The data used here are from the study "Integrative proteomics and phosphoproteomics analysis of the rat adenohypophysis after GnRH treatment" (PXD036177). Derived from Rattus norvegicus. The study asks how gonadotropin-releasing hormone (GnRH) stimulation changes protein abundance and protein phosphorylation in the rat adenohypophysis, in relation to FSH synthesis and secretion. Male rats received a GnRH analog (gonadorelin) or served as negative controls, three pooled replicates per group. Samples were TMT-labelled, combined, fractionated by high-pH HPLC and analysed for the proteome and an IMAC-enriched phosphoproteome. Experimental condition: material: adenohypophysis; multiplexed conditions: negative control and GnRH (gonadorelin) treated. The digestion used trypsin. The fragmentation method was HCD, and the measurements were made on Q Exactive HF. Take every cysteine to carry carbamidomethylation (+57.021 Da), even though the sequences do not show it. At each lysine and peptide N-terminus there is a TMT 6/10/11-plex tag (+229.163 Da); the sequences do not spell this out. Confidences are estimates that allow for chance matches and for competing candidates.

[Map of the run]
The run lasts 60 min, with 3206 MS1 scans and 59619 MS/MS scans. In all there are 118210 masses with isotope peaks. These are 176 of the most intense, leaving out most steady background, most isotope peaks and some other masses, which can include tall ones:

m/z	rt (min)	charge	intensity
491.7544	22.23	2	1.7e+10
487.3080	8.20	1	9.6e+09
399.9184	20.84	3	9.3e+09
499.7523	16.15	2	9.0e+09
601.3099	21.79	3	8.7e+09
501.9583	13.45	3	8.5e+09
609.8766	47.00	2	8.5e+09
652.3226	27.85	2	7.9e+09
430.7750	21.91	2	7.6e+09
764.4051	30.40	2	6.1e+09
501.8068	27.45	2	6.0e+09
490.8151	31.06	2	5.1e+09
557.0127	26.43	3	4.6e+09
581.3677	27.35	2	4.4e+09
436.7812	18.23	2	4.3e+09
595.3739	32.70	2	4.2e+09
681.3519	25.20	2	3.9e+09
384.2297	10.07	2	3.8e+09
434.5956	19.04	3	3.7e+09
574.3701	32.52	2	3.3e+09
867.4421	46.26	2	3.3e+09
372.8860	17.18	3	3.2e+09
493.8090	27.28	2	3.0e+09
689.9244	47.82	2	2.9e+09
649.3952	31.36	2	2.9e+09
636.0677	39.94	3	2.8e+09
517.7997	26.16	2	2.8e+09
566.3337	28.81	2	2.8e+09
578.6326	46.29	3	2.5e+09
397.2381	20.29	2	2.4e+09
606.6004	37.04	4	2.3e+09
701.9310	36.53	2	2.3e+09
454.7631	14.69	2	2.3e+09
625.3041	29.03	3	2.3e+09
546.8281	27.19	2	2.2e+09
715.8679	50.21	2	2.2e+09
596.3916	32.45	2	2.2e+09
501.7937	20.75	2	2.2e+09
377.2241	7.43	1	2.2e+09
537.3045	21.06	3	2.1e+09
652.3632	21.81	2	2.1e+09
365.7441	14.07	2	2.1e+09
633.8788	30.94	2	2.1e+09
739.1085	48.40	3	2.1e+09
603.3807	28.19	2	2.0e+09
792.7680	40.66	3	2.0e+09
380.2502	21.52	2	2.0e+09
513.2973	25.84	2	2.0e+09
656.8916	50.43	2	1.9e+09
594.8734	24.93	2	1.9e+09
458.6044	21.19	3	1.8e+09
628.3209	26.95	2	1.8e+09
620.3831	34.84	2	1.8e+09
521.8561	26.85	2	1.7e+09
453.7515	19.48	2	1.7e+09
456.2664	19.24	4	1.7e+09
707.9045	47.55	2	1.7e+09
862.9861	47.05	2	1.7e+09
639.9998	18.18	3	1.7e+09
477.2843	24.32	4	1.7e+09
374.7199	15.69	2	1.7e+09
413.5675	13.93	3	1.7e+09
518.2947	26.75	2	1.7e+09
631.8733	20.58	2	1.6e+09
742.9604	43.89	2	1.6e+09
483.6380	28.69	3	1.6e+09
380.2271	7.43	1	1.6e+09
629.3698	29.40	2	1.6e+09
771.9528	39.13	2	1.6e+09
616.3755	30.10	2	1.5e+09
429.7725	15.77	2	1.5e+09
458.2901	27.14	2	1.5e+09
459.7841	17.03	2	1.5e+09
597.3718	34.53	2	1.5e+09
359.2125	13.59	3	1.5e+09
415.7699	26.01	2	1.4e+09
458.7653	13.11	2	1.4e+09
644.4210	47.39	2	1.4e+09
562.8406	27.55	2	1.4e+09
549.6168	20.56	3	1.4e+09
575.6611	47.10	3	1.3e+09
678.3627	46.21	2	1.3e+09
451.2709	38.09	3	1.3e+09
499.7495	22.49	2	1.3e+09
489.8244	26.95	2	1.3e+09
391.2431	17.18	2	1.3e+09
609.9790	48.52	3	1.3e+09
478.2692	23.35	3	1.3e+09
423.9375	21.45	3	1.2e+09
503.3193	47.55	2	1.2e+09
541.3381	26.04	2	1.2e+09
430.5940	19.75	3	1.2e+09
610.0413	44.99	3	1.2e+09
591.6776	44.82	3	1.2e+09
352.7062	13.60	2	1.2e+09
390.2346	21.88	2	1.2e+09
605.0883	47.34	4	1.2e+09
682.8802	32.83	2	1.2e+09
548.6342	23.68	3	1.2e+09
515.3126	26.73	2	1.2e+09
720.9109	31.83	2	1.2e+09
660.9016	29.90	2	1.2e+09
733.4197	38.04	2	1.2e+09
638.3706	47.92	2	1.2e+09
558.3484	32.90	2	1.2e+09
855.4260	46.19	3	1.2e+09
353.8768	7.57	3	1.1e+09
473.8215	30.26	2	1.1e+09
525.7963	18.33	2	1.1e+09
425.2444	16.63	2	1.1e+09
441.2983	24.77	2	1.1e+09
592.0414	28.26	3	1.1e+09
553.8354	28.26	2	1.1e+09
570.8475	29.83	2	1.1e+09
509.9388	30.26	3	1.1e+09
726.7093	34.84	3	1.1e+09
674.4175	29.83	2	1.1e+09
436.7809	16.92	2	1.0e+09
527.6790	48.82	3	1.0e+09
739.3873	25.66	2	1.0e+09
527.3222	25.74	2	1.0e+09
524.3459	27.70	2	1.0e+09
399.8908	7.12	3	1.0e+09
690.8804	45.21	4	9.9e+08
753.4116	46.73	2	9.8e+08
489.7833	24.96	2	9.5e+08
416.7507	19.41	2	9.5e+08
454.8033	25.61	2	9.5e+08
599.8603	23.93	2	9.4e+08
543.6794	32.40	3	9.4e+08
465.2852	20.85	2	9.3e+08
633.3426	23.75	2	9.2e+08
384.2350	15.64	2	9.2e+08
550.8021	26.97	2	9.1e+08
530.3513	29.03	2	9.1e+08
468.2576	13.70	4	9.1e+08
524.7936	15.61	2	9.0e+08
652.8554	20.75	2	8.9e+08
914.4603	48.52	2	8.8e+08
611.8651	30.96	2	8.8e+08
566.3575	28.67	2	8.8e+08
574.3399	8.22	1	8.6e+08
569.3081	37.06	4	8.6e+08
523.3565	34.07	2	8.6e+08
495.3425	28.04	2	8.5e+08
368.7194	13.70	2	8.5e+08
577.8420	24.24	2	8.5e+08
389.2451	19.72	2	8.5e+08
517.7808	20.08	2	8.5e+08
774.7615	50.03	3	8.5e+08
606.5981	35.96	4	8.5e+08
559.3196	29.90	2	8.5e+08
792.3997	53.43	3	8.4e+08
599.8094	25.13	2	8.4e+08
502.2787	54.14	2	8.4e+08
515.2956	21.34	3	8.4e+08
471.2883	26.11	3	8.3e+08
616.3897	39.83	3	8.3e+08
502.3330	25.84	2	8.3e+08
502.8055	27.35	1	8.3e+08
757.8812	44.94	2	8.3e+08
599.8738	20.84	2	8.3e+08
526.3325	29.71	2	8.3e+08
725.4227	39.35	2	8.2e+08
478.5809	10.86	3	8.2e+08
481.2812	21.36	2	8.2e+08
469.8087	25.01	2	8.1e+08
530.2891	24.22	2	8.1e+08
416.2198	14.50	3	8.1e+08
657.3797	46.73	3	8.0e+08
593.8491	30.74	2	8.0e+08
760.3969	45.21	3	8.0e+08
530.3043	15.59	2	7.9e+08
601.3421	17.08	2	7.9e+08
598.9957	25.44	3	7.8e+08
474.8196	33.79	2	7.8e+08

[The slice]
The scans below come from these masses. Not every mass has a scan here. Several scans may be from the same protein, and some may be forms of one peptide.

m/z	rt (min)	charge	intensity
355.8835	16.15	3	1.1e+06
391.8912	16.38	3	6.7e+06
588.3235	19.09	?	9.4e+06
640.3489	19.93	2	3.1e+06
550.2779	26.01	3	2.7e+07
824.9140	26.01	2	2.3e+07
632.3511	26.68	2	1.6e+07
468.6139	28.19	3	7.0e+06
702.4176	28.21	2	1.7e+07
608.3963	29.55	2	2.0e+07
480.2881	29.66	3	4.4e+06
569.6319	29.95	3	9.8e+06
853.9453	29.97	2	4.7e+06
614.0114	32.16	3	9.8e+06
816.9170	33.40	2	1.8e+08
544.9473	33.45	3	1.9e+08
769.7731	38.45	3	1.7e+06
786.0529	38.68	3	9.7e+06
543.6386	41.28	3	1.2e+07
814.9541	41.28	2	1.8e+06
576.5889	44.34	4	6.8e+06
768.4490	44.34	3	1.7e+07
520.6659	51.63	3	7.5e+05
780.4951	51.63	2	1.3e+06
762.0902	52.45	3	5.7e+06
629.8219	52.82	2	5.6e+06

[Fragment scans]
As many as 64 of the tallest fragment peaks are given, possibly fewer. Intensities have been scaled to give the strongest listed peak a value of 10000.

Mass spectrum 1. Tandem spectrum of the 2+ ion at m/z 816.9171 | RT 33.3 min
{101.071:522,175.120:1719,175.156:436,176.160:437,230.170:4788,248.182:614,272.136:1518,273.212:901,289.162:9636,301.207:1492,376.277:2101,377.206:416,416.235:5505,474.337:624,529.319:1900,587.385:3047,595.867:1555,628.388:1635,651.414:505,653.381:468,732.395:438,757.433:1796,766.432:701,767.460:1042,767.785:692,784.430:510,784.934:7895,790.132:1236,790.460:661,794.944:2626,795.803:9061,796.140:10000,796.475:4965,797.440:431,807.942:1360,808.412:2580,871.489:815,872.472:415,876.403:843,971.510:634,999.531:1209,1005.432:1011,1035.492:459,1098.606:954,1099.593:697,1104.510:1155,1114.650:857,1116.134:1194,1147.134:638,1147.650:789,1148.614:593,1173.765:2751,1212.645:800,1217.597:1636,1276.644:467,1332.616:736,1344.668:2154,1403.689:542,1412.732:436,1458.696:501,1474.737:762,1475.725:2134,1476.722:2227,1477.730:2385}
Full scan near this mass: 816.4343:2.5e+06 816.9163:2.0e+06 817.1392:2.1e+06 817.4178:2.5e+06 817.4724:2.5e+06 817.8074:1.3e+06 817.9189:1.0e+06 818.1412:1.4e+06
Call: ADIVENQVMDNR
Certainty: confident, 99%
From: Glutathione S-transferase Mu 1 (Gstm1, P04905)
Assigned peaks: 175.120 y1 | 289.162 y2 | 876.403 y7 | 1005.432 y8 | 1104.510 y9 | 1217.597 y10 | 1332.616 y11 | 301.207 b1 | 416.235 b2 | 529.319 b3 | 628.388 b4 | 757.433 b5 | 999.531 b7 | 1098.606 b8 | 1344.668 b10 | 1458.696 b11 | 272.136 y2-NH3 | 273.212 a1 | 101.071 Q immonium | 230.170 cleaved tag
Further peaks fit a co-eluting peptide: M(ox)QQVESSLQPETLKK, charge 3, m/z 817.14; its peaks: 376.277 y1 | 732.395 b4 | 1035.492 b7 | 1173.765 y6 | 1276.644 b9

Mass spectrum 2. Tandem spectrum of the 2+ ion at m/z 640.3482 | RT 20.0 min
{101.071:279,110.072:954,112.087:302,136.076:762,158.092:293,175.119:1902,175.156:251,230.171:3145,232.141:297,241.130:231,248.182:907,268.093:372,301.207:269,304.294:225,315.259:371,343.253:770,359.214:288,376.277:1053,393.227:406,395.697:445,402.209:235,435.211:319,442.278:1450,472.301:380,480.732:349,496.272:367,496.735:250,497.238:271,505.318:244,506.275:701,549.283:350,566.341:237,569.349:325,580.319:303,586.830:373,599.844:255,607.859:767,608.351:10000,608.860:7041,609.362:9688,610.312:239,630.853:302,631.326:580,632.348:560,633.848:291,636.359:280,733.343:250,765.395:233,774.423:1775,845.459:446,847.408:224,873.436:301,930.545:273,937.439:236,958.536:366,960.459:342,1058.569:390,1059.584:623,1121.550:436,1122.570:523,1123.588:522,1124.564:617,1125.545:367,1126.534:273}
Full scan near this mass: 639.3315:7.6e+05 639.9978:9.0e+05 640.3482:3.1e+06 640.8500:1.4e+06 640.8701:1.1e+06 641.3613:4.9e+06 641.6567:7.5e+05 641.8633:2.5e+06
Call: ITQSN(deam)AIM(ox)R
Certainty: possible, 45%
Could also be: ITQ(deam)SNAIM(ox)R [unlikely, 5%]; anything else [possible, 50%]
From: Glutathione S-transferase Mu 1 (Gstm1, P04905), if the peptide is right
Assigned peaks (first sequence): 175.119 y1 | 506.275 y4 | 937.439 y8 | 343.253 b1 | 774.423 b5 | 845.459 b6 | 958.536 b7 | 158.092 y1-NH3 | 442.278 y4-CH4SO | 873.436 y8-CH4SO | 315.259 a1 | 930.545 a7 | 608.351 precursor-CH4SO++ | 101.071 Q immonium | 112.087 R-NH3 immonium | 230.171 cleaved tag

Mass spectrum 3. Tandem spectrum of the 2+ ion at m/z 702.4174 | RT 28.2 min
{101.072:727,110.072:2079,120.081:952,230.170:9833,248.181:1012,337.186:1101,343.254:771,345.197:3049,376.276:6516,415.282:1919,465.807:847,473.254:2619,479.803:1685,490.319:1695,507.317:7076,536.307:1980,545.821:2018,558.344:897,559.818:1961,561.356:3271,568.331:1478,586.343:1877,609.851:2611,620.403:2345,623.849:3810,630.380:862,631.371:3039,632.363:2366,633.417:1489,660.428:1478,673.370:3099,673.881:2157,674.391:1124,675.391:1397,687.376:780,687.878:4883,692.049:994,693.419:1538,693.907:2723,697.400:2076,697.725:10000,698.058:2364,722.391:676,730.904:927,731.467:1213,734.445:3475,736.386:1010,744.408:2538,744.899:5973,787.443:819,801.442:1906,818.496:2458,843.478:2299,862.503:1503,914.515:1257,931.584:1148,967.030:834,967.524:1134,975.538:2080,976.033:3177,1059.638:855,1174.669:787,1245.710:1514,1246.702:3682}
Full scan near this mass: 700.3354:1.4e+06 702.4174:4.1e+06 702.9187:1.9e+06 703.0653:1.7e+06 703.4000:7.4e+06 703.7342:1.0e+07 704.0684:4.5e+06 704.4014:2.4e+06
Call: DQLSAVANK
Certainty: confident, 99%
From: COMM domain containing 9 (Commd9, Q3MIE7)
Assigned peaks: 376.276 y1 | 490.319 y2 | 561.356 y3 | 660.428 y4 | 731.467 y5 | 818.496 y6 | 931.584 y7 | 1059.638 y8 | 345.197 b1 | 473.254 b2 | 586.343 b3 | 673.370 b4 | 744.408 b5 | 843.478 b6 | 914.515 b7 | 568.331 b3-H2O | 558.344 a3 | 693.419 precursor-H2O++ | 693.907 precursor-NH3++ | 101.072 Q immonium | 230.170 cleaved tag

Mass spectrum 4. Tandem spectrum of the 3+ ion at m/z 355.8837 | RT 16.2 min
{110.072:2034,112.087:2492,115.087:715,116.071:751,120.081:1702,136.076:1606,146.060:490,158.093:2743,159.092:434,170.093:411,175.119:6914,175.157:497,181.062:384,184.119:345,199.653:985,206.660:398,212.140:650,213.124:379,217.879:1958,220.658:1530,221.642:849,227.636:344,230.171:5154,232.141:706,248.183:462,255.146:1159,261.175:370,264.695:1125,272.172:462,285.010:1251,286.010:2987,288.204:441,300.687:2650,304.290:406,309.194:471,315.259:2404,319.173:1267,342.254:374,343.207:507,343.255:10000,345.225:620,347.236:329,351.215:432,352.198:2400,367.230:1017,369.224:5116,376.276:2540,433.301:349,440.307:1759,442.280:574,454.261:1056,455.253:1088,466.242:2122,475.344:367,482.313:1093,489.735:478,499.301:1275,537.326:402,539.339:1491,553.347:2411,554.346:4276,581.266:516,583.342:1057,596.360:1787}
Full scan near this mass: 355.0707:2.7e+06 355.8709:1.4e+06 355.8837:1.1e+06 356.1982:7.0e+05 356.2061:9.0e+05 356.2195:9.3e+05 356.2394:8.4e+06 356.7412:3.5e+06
Call: HSLGPGLR
Certainty: confident, 99%
From: [histone H3]-dimethyl-L-lysine(36) demethylase (Kdm2b, A0ABK0LIT9)
Assigned peaks: 175.119 y1 | 288.204 y2 | 345.225 y3 | 442.280 y4 | 221.642 y4++ | 499.301 y5 | 367.230 b1 | 184.119 b1++ | 454.261 b2 | 227.636 b2++ | 158.093 y1-NH3 | 110.072 H immonium | 112.087 R-NH3 immonium | 230.171 cleaved tag

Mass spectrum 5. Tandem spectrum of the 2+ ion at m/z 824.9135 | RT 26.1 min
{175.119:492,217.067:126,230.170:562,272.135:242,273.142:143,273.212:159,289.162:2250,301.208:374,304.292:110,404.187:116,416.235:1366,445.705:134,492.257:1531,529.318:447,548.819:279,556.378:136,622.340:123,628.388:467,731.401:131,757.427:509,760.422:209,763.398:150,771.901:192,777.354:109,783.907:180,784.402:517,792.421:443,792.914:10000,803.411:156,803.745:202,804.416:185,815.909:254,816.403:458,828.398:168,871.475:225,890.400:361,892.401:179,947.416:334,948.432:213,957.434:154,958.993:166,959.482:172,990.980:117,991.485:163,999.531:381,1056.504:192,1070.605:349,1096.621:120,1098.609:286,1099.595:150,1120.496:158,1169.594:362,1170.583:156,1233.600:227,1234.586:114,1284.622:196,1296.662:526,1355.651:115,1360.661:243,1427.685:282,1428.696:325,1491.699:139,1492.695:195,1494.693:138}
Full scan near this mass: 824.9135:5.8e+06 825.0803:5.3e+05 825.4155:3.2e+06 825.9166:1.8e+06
Against scan 1, this peptide measures about 15.99 Da heavier. Recurring here: that scan's b2, b3, b4, b5, b7, b8, y1 and y2. Shifted by that mass: scan 1's b10 to 1360.661, y7 to 892.401, y9 to 1120.496, y10 to 1233.600.
Call: ADIVENQVM(ox)DNR
Certainty: confident, 99%
From: Glutathione S-transferase Mu 1 (Gstm1, P04905)
Assigned peaks: 175.119 y1 | 289.162 y2 | 404.187 y3 | 892.401 y7 | 1120.496 y9 | 1233.600 y10 | 301.208 b1 | 416.235 b2 | 529.318 b3 | 628.388 b4 | 757.427 b5 | 871.475 b6 | 999.531 b7 | 1098.609 b8 | 1360.661 b10 | 272.135 y2-NH3 | 828.398 y7-CH4SO | 957.434 y8-CH4SO | 1056.504 y9-CH4SO | 1169.594 y10-CH4SO | 1284.622 y11-CH4SO | 1296.662 b10-CH4SO | 273.212 a1 | 1070.605 a8 | 792.914 precursor-CH4SO++ | 815.909 precursor-H2O++ | 816.403 precursor-NH3++ | 230.170 cleaved tag

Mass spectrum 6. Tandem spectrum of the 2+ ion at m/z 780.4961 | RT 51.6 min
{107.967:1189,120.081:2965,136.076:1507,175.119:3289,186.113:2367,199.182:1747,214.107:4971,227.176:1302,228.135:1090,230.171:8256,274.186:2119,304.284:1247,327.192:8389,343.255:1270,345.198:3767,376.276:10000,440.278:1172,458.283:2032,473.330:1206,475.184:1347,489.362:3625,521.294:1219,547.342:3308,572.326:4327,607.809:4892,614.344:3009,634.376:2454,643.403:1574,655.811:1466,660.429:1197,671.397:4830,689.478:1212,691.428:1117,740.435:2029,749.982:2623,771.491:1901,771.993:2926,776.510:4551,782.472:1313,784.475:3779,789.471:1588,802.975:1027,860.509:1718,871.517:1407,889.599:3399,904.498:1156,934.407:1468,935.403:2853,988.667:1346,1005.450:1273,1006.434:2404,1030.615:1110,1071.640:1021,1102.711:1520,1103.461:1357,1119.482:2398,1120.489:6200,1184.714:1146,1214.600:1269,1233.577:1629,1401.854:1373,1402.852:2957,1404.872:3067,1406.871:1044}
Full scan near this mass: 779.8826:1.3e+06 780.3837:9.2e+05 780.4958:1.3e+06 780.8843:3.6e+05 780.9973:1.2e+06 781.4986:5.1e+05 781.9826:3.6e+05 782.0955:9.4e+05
Call: DLNVISSLLK
Certainty: confident, 99%
From: Rho GTPase-activating protein 21 (Arhgap21, A0A8I6GDA1)
Assigned peaks: 376.276 y1 | 489.362 y2 | 689.478 y4 | 776.510 y5 | 889.599 y6 | 988.667 y7 | 1102.711 y8 | 345.198 b1 | 458.283 b2 | 572.326 b3 | 671.397 b4 | 784.475 b5 | 871.517 b6 | 1071.640 b8 | 1184.714 b9 | 440.278 b2-H2O | 643.403 a4 | 771.491 precursor-H2O++ | 771.993 precursor-NH3++ | 230.171 cleaved tag

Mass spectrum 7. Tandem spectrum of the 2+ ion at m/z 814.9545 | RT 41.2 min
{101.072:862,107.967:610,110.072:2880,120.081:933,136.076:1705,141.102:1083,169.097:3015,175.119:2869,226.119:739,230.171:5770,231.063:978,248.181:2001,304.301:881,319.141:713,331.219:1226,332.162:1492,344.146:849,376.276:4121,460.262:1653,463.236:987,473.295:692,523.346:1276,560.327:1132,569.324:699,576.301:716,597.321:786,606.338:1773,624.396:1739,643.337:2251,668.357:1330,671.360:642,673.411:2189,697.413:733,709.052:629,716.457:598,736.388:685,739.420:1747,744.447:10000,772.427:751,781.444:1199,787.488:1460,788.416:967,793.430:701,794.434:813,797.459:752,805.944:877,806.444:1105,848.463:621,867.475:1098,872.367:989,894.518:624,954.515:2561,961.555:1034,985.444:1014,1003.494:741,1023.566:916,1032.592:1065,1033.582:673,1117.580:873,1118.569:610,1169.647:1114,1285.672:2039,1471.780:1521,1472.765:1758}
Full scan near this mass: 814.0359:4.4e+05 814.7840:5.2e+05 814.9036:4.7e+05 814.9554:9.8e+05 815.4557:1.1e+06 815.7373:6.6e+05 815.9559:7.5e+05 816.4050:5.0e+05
Call: TEHALLEGFNIR
Certainty: confident, 99%
From: Vacuolar protein sorting-associated protein 33B (Vps33b, Q63616)
Assigned peaks: 175.119 y1 | 606.338 y5 | 848.463 y7 | 961.555 y8 | 1032.592 y9 | 1169.647 y10 | 331.219 b1 | 460.262 b2 | 597.321 b3 | 668.357 b4 | 781.444 b5 | 894.518 b6 | 1023.566 b7 | 671.360 b10++ | 569.324 a3 | 805.944 precursor-H2O++ | 806.444 precursor-NH3++ | 319.141 int(GFN) | 110.072 H immonium | 120.081 F immonium | 230.171 cleaved tag

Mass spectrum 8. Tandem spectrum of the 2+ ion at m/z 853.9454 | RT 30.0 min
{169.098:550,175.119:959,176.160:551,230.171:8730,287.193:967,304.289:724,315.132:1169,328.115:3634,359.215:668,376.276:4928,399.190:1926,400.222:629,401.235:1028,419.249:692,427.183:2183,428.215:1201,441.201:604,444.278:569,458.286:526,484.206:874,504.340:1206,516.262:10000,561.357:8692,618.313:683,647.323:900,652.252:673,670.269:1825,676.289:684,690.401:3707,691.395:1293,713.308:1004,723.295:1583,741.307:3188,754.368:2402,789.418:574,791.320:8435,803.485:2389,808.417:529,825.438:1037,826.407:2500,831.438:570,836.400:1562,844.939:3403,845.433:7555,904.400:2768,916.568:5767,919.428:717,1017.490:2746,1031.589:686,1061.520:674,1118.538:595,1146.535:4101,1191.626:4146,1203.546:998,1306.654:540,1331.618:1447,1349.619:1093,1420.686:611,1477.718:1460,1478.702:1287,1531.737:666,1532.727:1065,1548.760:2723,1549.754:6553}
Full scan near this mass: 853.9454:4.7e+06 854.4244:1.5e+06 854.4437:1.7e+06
Call: GNDCDLLEGQK
Certainty: confident, 99%
From: Protein odr-4 homolog (Odr4, A0A8I6AVP7)
Assigned peaks: 376.276 y1 | 504.340 y2 | 561.357 y3 | 690.401 y4 | 803.485 y5 | 916.568 y6 | 1031.589 y7 | 1191.626 y8 | 1306.654 y9 | 1420.686 y10 | 287.193 b1 | 401.235 b2 | 516.262 b3 | 676.289 b4 | 791.320 b5 | 904.400 b6 | 1017.490 b7 | 1146.535 b8 | 1203.546 b9 | 1331.618 b10 | 1118.538 a8 | 844.939 precursor-H2O++ | 845.433 precursor-NH3++ | 315.132 int(EGQ) | 428.215 int(LEGQ) | 230.171 cleaved tag

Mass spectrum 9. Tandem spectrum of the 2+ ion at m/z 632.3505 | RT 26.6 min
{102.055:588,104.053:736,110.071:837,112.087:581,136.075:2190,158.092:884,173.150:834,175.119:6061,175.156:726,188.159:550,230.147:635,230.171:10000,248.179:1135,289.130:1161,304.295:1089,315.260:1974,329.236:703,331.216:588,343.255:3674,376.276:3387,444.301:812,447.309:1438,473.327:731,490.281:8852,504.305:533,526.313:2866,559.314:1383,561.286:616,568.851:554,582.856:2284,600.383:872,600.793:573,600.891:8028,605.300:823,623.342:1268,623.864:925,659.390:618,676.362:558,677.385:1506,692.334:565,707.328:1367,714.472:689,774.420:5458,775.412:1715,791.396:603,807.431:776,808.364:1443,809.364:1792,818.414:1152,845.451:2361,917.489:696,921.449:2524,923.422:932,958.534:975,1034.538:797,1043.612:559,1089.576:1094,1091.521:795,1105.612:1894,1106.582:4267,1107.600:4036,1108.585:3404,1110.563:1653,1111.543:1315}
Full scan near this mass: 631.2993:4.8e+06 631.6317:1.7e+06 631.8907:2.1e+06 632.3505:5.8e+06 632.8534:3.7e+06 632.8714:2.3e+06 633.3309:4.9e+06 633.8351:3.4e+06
Call: ITQSN(deam)AIMR
Certainty: confident, 99%
From: Glutathione S-transferase Mu 1 (Gstm1, P04905)
Assigned peaks: 175.119 y1 | 490.281 y4 | 605.300 y5 | 692.334 y6 | 921.449 y8 | 343.255 b1 | 444.301 b2 | 659.390 b4 | 774.420 b5 | 845.451 b6 | 958.534 b7 | 1089.576 b8 | 158.092 y1-NH3 | 289.130 y2-NH3 | 315.260 a1 | 623.342 precursor-H2O++ | 104.053 M immonium | 112.087 R-NH3 immonium | 230.171 cleaved tag

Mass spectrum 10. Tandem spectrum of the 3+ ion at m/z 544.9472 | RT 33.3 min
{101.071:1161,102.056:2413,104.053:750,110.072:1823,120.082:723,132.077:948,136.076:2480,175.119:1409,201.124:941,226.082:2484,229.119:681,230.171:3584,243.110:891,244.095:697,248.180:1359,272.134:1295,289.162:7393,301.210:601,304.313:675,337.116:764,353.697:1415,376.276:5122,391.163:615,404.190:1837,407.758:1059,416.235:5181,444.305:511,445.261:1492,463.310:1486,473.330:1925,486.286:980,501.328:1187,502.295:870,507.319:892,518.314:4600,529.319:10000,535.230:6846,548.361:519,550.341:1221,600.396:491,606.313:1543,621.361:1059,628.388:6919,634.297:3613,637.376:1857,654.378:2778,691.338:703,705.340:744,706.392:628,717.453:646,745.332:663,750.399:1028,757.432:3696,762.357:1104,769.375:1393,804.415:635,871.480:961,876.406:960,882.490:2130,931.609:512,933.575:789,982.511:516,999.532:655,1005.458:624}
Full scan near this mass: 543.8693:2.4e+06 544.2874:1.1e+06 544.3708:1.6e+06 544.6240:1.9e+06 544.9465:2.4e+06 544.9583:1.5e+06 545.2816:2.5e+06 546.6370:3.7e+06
Same neutral mass as scan 1, in a different charge state and at about the same time. The peaks in common include scan 1's b2, b3, b4, b5, b7, y1, y2 and y7.
Call: ADIVENQVMDNR
Certainty: confident, 99%
From: Glutathione S-transferase Mu 1 (Gstm1, P04905)
Assigned peaks: 175.119 y1 | 289.162 y2 | 404.190 y3 | 535.230 y4 | 634.297 y5 | 762.357 y6 | 876.406 y7 | 301.210 b1 | 416.235 b2 | 529.319 b3 | 628.388 b4 | 757.432 b5 | 871.480 b6 | 999.532 b7 | 272.134 y2-NH3 | 745.332 y6-NH3 | 982.511 b7-NH3 | 501.328 a3 | 600.396 a4 | 201.124 int(DI-CO) | 226.082 int(EN-H2O) | 229.119 int(DI) | 243.110 int(NQ) | 244.095 int(EN) | 101.071 Q immonium | 102.056 E immonium | 104.053 M immonium | 230.171 cleaved tag

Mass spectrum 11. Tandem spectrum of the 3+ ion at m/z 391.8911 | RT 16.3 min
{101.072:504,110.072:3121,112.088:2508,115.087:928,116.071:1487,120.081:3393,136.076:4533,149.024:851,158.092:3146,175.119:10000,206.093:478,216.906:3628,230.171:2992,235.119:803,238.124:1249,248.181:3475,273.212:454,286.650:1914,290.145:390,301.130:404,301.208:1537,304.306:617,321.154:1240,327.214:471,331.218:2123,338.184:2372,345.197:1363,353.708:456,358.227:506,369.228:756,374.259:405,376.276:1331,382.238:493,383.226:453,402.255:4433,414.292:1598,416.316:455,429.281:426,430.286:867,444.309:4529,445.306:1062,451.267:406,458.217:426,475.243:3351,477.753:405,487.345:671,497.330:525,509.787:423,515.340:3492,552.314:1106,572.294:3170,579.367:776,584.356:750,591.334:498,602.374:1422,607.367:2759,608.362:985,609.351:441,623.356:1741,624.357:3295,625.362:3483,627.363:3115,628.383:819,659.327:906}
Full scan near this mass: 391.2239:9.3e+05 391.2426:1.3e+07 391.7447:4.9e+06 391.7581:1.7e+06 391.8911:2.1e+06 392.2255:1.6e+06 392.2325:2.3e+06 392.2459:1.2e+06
Call: ATLSPHYR
Certainty: confident, 99%
From: Large ribosomal subunit protein uL24m (Mrpl24, Q66H47)
Assigned peaks: 175.119 y1 | 338.184 y2 | 475.243 y3 | 238.124 y3++ | 572.294 y4 | 286.650 y4++ | 659.327 y5 | 301.208 b1 | 402.255 b2 | 515.340 b3 | 602.374 b4 | 158.092 y1-NH3 | 321.154 y2-NH3 | 458.217 y3-NH3 | 497.330 b3-H2O | 584.356 b4-H2O | 273.212 a1 | 374.259 a2 | 487.345 a3 | 235.119 int(PH) | 301.130 int(HY) | 110.072 H immonium | 112.088 R-NH3 immonium | 136.076 Y immonium | 230.171 cleaved tag

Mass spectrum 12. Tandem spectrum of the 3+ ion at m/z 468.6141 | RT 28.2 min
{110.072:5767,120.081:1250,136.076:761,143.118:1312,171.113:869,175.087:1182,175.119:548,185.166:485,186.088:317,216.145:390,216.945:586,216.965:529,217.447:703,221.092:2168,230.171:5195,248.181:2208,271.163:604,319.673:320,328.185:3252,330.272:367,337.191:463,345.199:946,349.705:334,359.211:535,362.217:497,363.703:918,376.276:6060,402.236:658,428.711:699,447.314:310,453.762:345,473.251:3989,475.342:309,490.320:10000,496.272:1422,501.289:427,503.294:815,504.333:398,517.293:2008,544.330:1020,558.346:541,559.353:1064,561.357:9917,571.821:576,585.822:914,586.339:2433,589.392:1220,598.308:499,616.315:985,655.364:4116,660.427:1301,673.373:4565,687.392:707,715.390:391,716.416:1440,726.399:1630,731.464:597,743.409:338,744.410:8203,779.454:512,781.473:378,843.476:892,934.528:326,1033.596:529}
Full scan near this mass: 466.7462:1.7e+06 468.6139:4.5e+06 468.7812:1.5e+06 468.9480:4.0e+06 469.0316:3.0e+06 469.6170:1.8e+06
The same neutral mass as scan 3, at another charge and at about the same time. Shared peaks include scan 3's b4, b5, b6, y1, y2, y3, y4 and y5.
Call: DQLSAVANK
Certainty: confident, 99%
From: COMM domain containing 9 (Commd9, Q3MIE7)
Assigned peaks: 376.276 y1 | 490.320 y2 | 561.357 y3 | 660.427 y4 | 731.464 y5 | 345.199 b1 | 586.339 b3 | 673.373 b4 | 744.410 b5 | 843.476 b6 | 544.330 y3-NH3 | 655.364 b4-H2O | 726.399 b5-H2O | 558.346 a3 | 716.416 a5 | 143.118 int(AV-CO) | 171.113 int(AV) | 186.088 int(AN) | 230.171 cleaved tag

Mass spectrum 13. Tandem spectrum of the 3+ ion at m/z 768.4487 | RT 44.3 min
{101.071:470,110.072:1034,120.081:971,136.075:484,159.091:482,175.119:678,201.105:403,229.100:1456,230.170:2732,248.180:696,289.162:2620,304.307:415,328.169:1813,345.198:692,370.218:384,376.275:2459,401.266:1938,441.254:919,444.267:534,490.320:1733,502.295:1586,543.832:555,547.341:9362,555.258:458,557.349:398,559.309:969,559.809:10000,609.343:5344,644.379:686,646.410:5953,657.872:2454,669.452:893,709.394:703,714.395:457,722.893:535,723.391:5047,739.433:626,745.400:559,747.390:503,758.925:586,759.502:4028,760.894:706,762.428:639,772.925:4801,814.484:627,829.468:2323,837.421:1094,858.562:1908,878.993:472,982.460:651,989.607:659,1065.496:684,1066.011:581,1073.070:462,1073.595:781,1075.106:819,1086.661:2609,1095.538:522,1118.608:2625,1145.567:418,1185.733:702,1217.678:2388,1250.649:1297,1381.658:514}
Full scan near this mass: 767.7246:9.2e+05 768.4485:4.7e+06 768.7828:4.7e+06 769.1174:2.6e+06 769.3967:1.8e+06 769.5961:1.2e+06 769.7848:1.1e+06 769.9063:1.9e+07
Call: VKDSDDVPMVLVGNK
Certainty: confident, 99%
From: GTPase HRas (Hras, P20171) (or a close relative)
Assigned peaks: 376.275 y1 | 490.320 y2 | 547.341 y3 | 646.410 y4 | 759.502 y5 | 858.562 y6 | 989.607 y7 | 1086.661 y8 | 543.832 y8++ | 1185.733 y9 | 401.266 b3++ | 502.295 b5++ | 1118.608 b6 | 559.809 b6++ | 1217.678 b7 | 609.343 b7++ | 657.872 b8++ | 723.391 b9++ | 772.925 b10++ | 829.468 b11++ | 878.993 b12++ | 201.105 int(PM-CO) | 229.100 int(PM) | 328.169 int(VPM) | 441.254 int(PMVL) | 230.170 cleaved tag

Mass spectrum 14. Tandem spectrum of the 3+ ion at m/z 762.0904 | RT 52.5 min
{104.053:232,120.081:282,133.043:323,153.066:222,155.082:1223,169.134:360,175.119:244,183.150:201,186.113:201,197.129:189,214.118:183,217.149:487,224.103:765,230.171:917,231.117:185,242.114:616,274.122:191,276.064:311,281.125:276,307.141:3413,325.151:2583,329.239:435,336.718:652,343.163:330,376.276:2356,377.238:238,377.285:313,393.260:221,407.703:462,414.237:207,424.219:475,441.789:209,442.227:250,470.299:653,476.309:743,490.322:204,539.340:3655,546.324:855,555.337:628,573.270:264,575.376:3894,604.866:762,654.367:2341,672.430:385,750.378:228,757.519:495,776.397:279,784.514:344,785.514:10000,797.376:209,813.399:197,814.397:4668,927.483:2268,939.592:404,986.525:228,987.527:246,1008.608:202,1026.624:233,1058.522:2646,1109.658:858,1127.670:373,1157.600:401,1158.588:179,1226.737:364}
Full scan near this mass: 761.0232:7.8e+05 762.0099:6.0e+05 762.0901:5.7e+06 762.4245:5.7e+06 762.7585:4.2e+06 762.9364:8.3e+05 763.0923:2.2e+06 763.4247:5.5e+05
Call: VFVPLPGSTVMLCDYK
Certainty: confident, 99%
From: Protein odr-4 homolog (Odr4, A0A8I6AVP7)
Assigned peaks: 376.276 y1 | 539.340 y2 | 654.367 y3 | 814.397 y4 | 407.703 y4++ | 927.483 y5 | 1058.522 y6 | 1157.600 y7 | 750.378 y11++ | 329.239 b1 | 476.309 b2 | 575.376 b3 | 672.430 b4 | 785.514 b5 | 939.592 b7 | 1026.624 b8 | 1127.670 b9 | 1226.737 b10 | 797.376 y4-NH3 | 1008.608 b8-H2O | 1109.658 b9-H2O | 757.519 a5 | 155.082 int(PG) | 169.134 int(VP-CO) | 197.129 int(VP) | 224.103 int(PGS-H2O) | 231.117 int(VM) | 242.114 int(PGS) | 274.122 int(LC) | 276.064 int(CD) | 343.163 int(PGST) | 442.227 int(PGSTV) | 573.270 int(PGSTVM) | 104.053 M immonium | 120.081 F immonium | 133.043 C(cam) immonium | 230.171 cleaved tag

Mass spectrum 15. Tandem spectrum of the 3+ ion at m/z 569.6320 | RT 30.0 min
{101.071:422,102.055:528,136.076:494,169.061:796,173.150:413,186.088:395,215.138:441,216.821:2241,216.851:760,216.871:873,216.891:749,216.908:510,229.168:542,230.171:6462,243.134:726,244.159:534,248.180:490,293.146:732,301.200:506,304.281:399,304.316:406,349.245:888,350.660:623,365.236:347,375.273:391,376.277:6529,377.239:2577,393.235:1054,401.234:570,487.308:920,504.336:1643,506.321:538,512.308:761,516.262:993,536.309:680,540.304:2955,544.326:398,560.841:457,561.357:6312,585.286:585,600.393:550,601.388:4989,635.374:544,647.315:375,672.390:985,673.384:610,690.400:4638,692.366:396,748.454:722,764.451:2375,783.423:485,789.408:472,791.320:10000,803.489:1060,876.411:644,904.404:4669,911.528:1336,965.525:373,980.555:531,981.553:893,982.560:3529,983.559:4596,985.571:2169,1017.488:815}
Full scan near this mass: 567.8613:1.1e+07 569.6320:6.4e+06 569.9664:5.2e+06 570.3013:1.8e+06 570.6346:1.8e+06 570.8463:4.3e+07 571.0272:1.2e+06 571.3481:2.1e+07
Same neutral mass as scan 8, in a different charge state and at about the same time. The peaks in common include that scan's b5, b6, b7, y1, y2, y3, y4 and y5.
Call: GNDCDLLEGQK
Certainty: confident, 99%
From: Protein odr-4 homolog (Odr4, A0A8I6AVP7)
Assigned peaks: 376.277 y1 | 504.336 y2 | 561.357 y3 | 690.400 y4 | 803.489 y5 | 401.234 b2 | 516.262 b3 | 791.320 b5 | 904.404 b6 | 1017.488 b7 | 487.308 y2-NH3 | 244.159 y2-NH3++ | 544.326 y3-NH3 | 672.390 y4-H2O | 876.411 a6 | 186.088 int(GQ) | 215.138 int(LE-CO) | 243.134 int(LE) | 101.071 Q immonium | 102.055 E immonium | 230.171 cleaved tag

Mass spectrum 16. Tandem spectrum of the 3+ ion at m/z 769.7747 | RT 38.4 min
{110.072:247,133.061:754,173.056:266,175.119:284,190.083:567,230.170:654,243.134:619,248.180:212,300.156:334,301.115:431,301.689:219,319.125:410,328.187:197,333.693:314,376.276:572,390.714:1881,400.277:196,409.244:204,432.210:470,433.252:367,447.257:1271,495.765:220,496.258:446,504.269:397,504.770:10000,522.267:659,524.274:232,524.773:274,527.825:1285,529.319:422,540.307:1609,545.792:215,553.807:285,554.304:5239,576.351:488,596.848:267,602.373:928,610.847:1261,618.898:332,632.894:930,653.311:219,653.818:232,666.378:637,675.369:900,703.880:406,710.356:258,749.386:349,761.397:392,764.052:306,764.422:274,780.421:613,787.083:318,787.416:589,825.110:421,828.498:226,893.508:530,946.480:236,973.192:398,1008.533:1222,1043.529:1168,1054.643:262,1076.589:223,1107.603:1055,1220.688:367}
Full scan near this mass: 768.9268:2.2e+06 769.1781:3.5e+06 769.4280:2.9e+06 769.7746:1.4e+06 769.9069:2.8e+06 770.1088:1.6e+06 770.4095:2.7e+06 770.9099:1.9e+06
Call: KPAQGNPLPPQIFNGDR
Certainty: possible, 50%
Could also be: anything else [possible, 50%]
From: SH3 domain binding glutamate-rich protein like 2 (Sh3bgrl2, A0ABK0LV52), if the peptide is right
Assigned peaks: 175.119 y1 | 946.480 y8 | 1043.529 y9 | 522.267 y9++ | 1054.643 b6 | 527.825 b6++ | 576.351 b7++ | 632.894 b8++ | 230.170 cleaved tag

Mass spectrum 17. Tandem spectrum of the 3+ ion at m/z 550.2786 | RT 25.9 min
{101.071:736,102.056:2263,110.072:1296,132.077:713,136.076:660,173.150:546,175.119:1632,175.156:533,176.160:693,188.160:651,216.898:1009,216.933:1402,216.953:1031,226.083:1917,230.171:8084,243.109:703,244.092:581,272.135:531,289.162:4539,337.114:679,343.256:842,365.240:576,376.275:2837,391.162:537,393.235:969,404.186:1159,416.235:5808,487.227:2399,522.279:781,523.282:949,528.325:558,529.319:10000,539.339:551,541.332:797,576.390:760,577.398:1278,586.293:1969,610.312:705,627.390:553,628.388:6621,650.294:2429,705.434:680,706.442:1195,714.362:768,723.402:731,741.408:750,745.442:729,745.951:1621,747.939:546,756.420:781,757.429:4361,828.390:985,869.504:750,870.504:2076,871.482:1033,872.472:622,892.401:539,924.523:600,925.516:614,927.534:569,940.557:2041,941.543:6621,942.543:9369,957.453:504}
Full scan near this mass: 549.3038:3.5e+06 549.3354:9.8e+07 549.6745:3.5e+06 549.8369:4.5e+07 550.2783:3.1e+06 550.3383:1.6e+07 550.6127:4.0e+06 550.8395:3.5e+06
The same neutral mass as scan 5, at another charge and at about the same time. Recurring here: that scan's b3, b4, b5, b6, y1, y2, y3 and y7.
Call: ADIVENQVM(ox)DNR
Certainty: confident, 99%
From: Glutathione S-transferase Mu 1 (Gstm1, P04905)
Assigned peaks: 175.119 y1 | 289.162 y2 | 404.186 y3 | 650.294 y5 | 892.401 y7 | 416.235 b2 | 529.319 b3 | 628.388 b4 | 757.429 b5 | 871.482 b6 | 272.135 y2-NH3 | 487.227 y4-CH4SO | 586.293 y5-CH4SO | 101.071 Q immonium | 102.056 E immonium | 230.171 cleaved tag

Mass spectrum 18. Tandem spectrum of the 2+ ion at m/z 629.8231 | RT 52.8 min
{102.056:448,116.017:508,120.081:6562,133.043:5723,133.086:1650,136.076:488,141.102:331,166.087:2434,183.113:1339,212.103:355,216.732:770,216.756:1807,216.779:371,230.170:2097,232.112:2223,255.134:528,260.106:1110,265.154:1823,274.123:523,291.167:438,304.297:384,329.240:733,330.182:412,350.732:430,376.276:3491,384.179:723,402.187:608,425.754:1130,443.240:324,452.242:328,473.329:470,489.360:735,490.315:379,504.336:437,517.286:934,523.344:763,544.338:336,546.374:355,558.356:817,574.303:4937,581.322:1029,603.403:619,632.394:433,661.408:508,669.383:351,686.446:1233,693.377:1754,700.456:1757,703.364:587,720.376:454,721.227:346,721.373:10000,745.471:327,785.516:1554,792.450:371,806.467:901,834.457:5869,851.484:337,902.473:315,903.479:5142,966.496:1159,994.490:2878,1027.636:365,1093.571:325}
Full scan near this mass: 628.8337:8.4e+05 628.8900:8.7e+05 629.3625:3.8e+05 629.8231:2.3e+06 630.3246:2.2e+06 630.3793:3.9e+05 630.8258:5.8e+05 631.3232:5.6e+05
Call: TGEGFLCVF
Certainty: confident, 99%
From: GTPase HRas (Hras, P20171) (or a close relative)
Assigned peaks: 166.087 y1 | 265.154 y2 | 517.286 b3 | 574.303 b4 | 721.373 b5 | 834.457 b6 | 994.490 b7 | 1093.571 b8 | 703.364 b5-H2O | 693.377 a5 | 806.467 a6 | 966.496 a7 | 232.112 int(CV-CO) | 260.106 int(CV) | 274.123 int(LC) | 102.056 E immonium | 120.081 F immonium | 133.043 C(cam) immonium | 230.170 cleaved tag

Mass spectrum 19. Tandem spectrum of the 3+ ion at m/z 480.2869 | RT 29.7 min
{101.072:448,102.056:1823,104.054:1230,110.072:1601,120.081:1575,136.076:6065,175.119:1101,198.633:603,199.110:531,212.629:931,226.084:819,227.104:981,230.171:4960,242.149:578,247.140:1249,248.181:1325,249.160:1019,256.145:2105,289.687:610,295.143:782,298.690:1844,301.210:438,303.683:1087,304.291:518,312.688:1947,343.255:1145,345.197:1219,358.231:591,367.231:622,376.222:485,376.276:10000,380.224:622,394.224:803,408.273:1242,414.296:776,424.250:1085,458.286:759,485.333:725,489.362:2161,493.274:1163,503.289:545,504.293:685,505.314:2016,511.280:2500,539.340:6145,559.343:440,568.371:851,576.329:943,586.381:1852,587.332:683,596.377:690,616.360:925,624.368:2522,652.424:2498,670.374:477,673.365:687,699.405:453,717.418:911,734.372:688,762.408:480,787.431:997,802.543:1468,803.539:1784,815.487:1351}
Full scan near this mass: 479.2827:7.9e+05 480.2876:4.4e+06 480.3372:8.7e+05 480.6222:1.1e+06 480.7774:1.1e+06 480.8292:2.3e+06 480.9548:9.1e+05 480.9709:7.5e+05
Call: GHSLYLYK
Certainty: confident, 99%
From: Rho GTPase-activating protein 21 (Arhgap21, A0A8I6GDA1)
Assigned peaks: 376.276 y1 | 539.340 y2 | 652.424 y3 | 815.487 y4 | 424.250 b2 | 212.629 b2++ | 511.280 b3 | 256.145 b3++ | 624.368 b4 | 312.688 b4++ | 787.431 b5 | 394.224 b5++ | 493.274 b3-H2O | 247.140 b3-H2O++ | 303.683 b4-H2O++ | 596.377 a4 | 110.072 H immonium | 136.076 Y immonium | 230.171 cleaved tag

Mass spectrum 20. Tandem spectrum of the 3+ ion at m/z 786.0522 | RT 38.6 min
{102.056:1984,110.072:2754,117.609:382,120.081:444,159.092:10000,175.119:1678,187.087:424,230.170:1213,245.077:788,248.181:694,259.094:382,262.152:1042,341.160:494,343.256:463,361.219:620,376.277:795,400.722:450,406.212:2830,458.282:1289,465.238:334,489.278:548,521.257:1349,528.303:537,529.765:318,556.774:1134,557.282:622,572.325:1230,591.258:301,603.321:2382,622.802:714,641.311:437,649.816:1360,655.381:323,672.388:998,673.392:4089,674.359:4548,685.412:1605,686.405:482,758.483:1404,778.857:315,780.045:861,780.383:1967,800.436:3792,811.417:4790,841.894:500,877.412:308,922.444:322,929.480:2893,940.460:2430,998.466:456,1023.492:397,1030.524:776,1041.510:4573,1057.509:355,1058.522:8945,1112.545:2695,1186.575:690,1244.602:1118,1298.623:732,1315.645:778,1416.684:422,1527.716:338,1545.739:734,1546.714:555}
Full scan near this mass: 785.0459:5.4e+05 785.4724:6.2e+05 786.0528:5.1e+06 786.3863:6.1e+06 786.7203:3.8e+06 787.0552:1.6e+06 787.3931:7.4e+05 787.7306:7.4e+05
Call: LDNLDEEWATEHANQVSR
Certainty: confident, 99%
From: Protein odr-4 homolog (Odr4, A0A8I6AVP7)
Assigned peaks: 175.119 y1 | 262.152 y2 | 361.219 y3 | 489.278 y4 | 603.321 y5 | 674.359 y6 | 811.417 y7 | 406.212 y7++ | 940.460 y8 | 1041.510 y9 | 521.257 y9++ | 1112.545 y10 | 556.774 y10++ | 1298.623 y11 | 649.816 y11++ | 778.857 y13++ | 343.256 b1 | 458.282 b2 | 572.325 b3 | 685.412 b4 | 800.436 b5 | 929.480 b6 | 1058.522 b7 | 1244.602 b8 | 1315.645 b9 | 1416.684 b10 | 1545.739 b11 | 841.894 b12++ | 877.412 b13++ | 998.466 b15++ | 922.444 y8-H2O | 1023.492 y9-H2O | 1527.716 b11-H2O | 1030.524 a7 | 780.045 precursor-H2O+++ | 780.383 precursor-NH3+++ | 245.077 int(DE) | 259.094 int(EE) | 102.056 E immonium | 110.072 H immonium | 159.092 W immonium | 230.170 cleaved tag

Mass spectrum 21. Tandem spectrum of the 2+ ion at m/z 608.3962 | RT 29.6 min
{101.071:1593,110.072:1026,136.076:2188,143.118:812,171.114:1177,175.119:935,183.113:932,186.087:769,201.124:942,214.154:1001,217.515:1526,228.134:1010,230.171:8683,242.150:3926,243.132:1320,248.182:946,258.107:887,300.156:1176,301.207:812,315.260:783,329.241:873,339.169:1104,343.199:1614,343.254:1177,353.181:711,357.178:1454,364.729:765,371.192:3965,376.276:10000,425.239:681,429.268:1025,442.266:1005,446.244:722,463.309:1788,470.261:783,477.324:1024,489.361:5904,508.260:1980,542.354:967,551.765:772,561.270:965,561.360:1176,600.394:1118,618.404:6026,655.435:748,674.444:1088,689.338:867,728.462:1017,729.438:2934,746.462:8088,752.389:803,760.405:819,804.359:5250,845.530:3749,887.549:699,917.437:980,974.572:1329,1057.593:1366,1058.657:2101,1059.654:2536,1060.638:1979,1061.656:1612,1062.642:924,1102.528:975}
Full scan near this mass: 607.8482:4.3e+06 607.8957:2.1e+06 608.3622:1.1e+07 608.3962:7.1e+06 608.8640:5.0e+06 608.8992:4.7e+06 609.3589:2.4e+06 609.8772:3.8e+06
Call: AGAILGQK
Certainty: possible, 50%
Could also be: anything else [possible, 50%]
From: B-cell scaffold protein with ankyrin repeats 1 (Bank1, Q6TUE0), if the peptide is right
Assigned peaks: 376.276 y1 | 561.360 y3 | 674.444 y4 | 301.207 b1 | 429.268 b3 | 542.354 b4 | 655.435 b5 | 101.071 Q immonium | 230.171 cleaved tag

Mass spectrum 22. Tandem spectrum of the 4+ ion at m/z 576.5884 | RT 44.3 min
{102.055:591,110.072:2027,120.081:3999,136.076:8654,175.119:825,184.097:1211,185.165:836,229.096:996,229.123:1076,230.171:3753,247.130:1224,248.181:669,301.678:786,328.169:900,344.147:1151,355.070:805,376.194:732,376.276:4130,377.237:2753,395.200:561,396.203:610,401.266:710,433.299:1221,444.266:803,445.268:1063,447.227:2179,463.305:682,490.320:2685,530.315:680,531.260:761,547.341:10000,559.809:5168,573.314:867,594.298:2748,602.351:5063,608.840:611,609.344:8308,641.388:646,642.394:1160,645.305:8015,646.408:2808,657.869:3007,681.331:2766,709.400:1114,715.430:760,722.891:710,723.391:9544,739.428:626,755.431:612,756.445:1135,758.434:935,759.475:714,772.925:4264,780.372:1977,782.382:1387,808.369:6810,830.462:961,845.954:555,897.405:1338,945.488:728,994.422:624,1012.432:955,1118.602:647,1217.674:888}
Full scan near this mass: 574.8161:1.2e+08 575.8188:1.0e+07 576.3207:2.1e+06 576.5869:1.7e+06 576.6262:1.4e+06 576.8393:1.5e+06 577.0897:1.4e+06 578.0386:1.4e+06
The same neutral mass as scan 13, at another charge and at about the same time. The peaks in common include that scan's b7++, b8++, b9++, b10++, y1, y2, y3 and y4.
Call: VKDSDDVPMVLVGNK
Certainty: confident, 99%
From: GTPase HRas (Hras, P20171) (or a close relative)
Assigned peaks: 376.276 y1 | 490.320 y2 | 547.341 y3 | 646.408 y4 | 401.266 b3++ | 1118.602 b6 | 559.809 b6++ | 1217.674 b7 | 609.344 b7++ | 657.869 b8++ | 723.391 b9++ | 772.925 b10++ | 530.315 y3-NH3 | 328.169 int(VPM) | 230.171 cleaved tag

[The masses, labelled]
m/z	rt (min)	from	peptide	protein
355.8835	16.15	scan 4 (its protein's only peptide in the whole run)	HSLGPGLR	Kdm2b (rests on one peptide)
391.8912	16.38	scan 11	ATLSPHYR	Mrpl24
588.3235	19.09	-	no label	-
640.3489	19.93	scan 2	ITQSN(deam)AIM(ox)R (only a guess)	Gstm1, if the peptide is right
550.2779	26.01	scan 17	ADIVENQVM(ox)DNR	Gstm1
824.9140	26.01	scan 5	ADIVENQVM(ox)DNR	Gstm1
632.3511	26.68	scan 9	ITQSN(deam)AIMR	Gstm1
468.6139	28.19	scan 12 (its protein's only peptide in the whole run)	DQLSAVANK	Commd9 (rests on one peptide)
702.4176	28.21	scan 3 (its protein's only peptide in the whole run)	DQLSAVANK	Commd9 (rests on one peptide)
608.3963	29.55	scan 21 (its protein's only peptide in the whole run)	AGAILGQK (uncertain)	Bank1, if the peptide is right (rests on one peptide)
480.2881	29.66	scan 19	GHSLYLYK	Arhgap21
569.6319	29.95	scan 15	GNDCDLLEGQK	Odr4
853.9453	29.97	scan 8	GNDCDLLEGQK	Odr4
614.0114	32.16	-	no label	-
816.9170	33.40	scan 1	ADIVENQVMDNR	Gstm1
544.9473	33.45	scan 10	ADIVENQVMDNR	Gstm1
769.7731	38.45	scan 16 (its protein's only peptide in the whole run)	KPAQGNPLPPQIFNGDR (only a guess)	Sh3bgrl2, if the peptide is right (rests on one peptide)
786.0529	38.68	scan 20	LDNLDEEWATEHANQVSR	Odr4
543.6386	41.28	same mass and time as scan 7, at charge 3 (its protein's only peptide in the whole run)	TEHALLEGFNIR	Vps33b (rests on one peptide)
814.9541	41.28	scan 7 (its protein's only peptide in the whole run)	TEHALLEGFNIR	Vps33b (rests on one peptide)
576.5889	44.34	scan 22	VKDSDDVPMVLVGNK	Hras (or a close relative)
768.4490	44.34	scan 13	VKDSDDVPMVLVGNK	Hras (or a close relative)
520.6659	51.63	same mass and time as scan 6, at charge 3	DLNVISSLLK	Arhgap21
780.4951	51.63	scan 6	DLNVISSLLK	Arhgap21
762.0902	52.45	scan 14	VFVPLPGSTVMLCDYK	Odr4
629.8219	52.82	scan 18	TGEGFLCVF	Hras (or a close relative)

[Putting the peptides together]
- Scans 1, 5, 9, 10 and 17: 2 peptides of Glutathione S-transferase Mu 1 (Gstm1, P04905). These scans cover residues 70-78 and 97-108 of its 218 residues. Scan 2 may belong here too.
- Scans 6 and 19: 2 peptides of Rho GTPase-activating protein 21 (Arhgap21, A0A8I6GDA1). These scans cover residues 998-1005 and 1247-1256 of its 1981 residues.
- Scans 8, 14, 15 and 20: 3 peptides of Protein odr-4 homolog (Odr4, A0A8I6AVP7). These scans cover residues 64-81, 228-238 and 340-355 of its 447 residues.
- Scans 13, 18 and 22: 2 peptides of GTPase HRas (Hras, P20171). These scans cover residues 74-82 and 103-117 of its 189 residues. Each could also come from a close relative.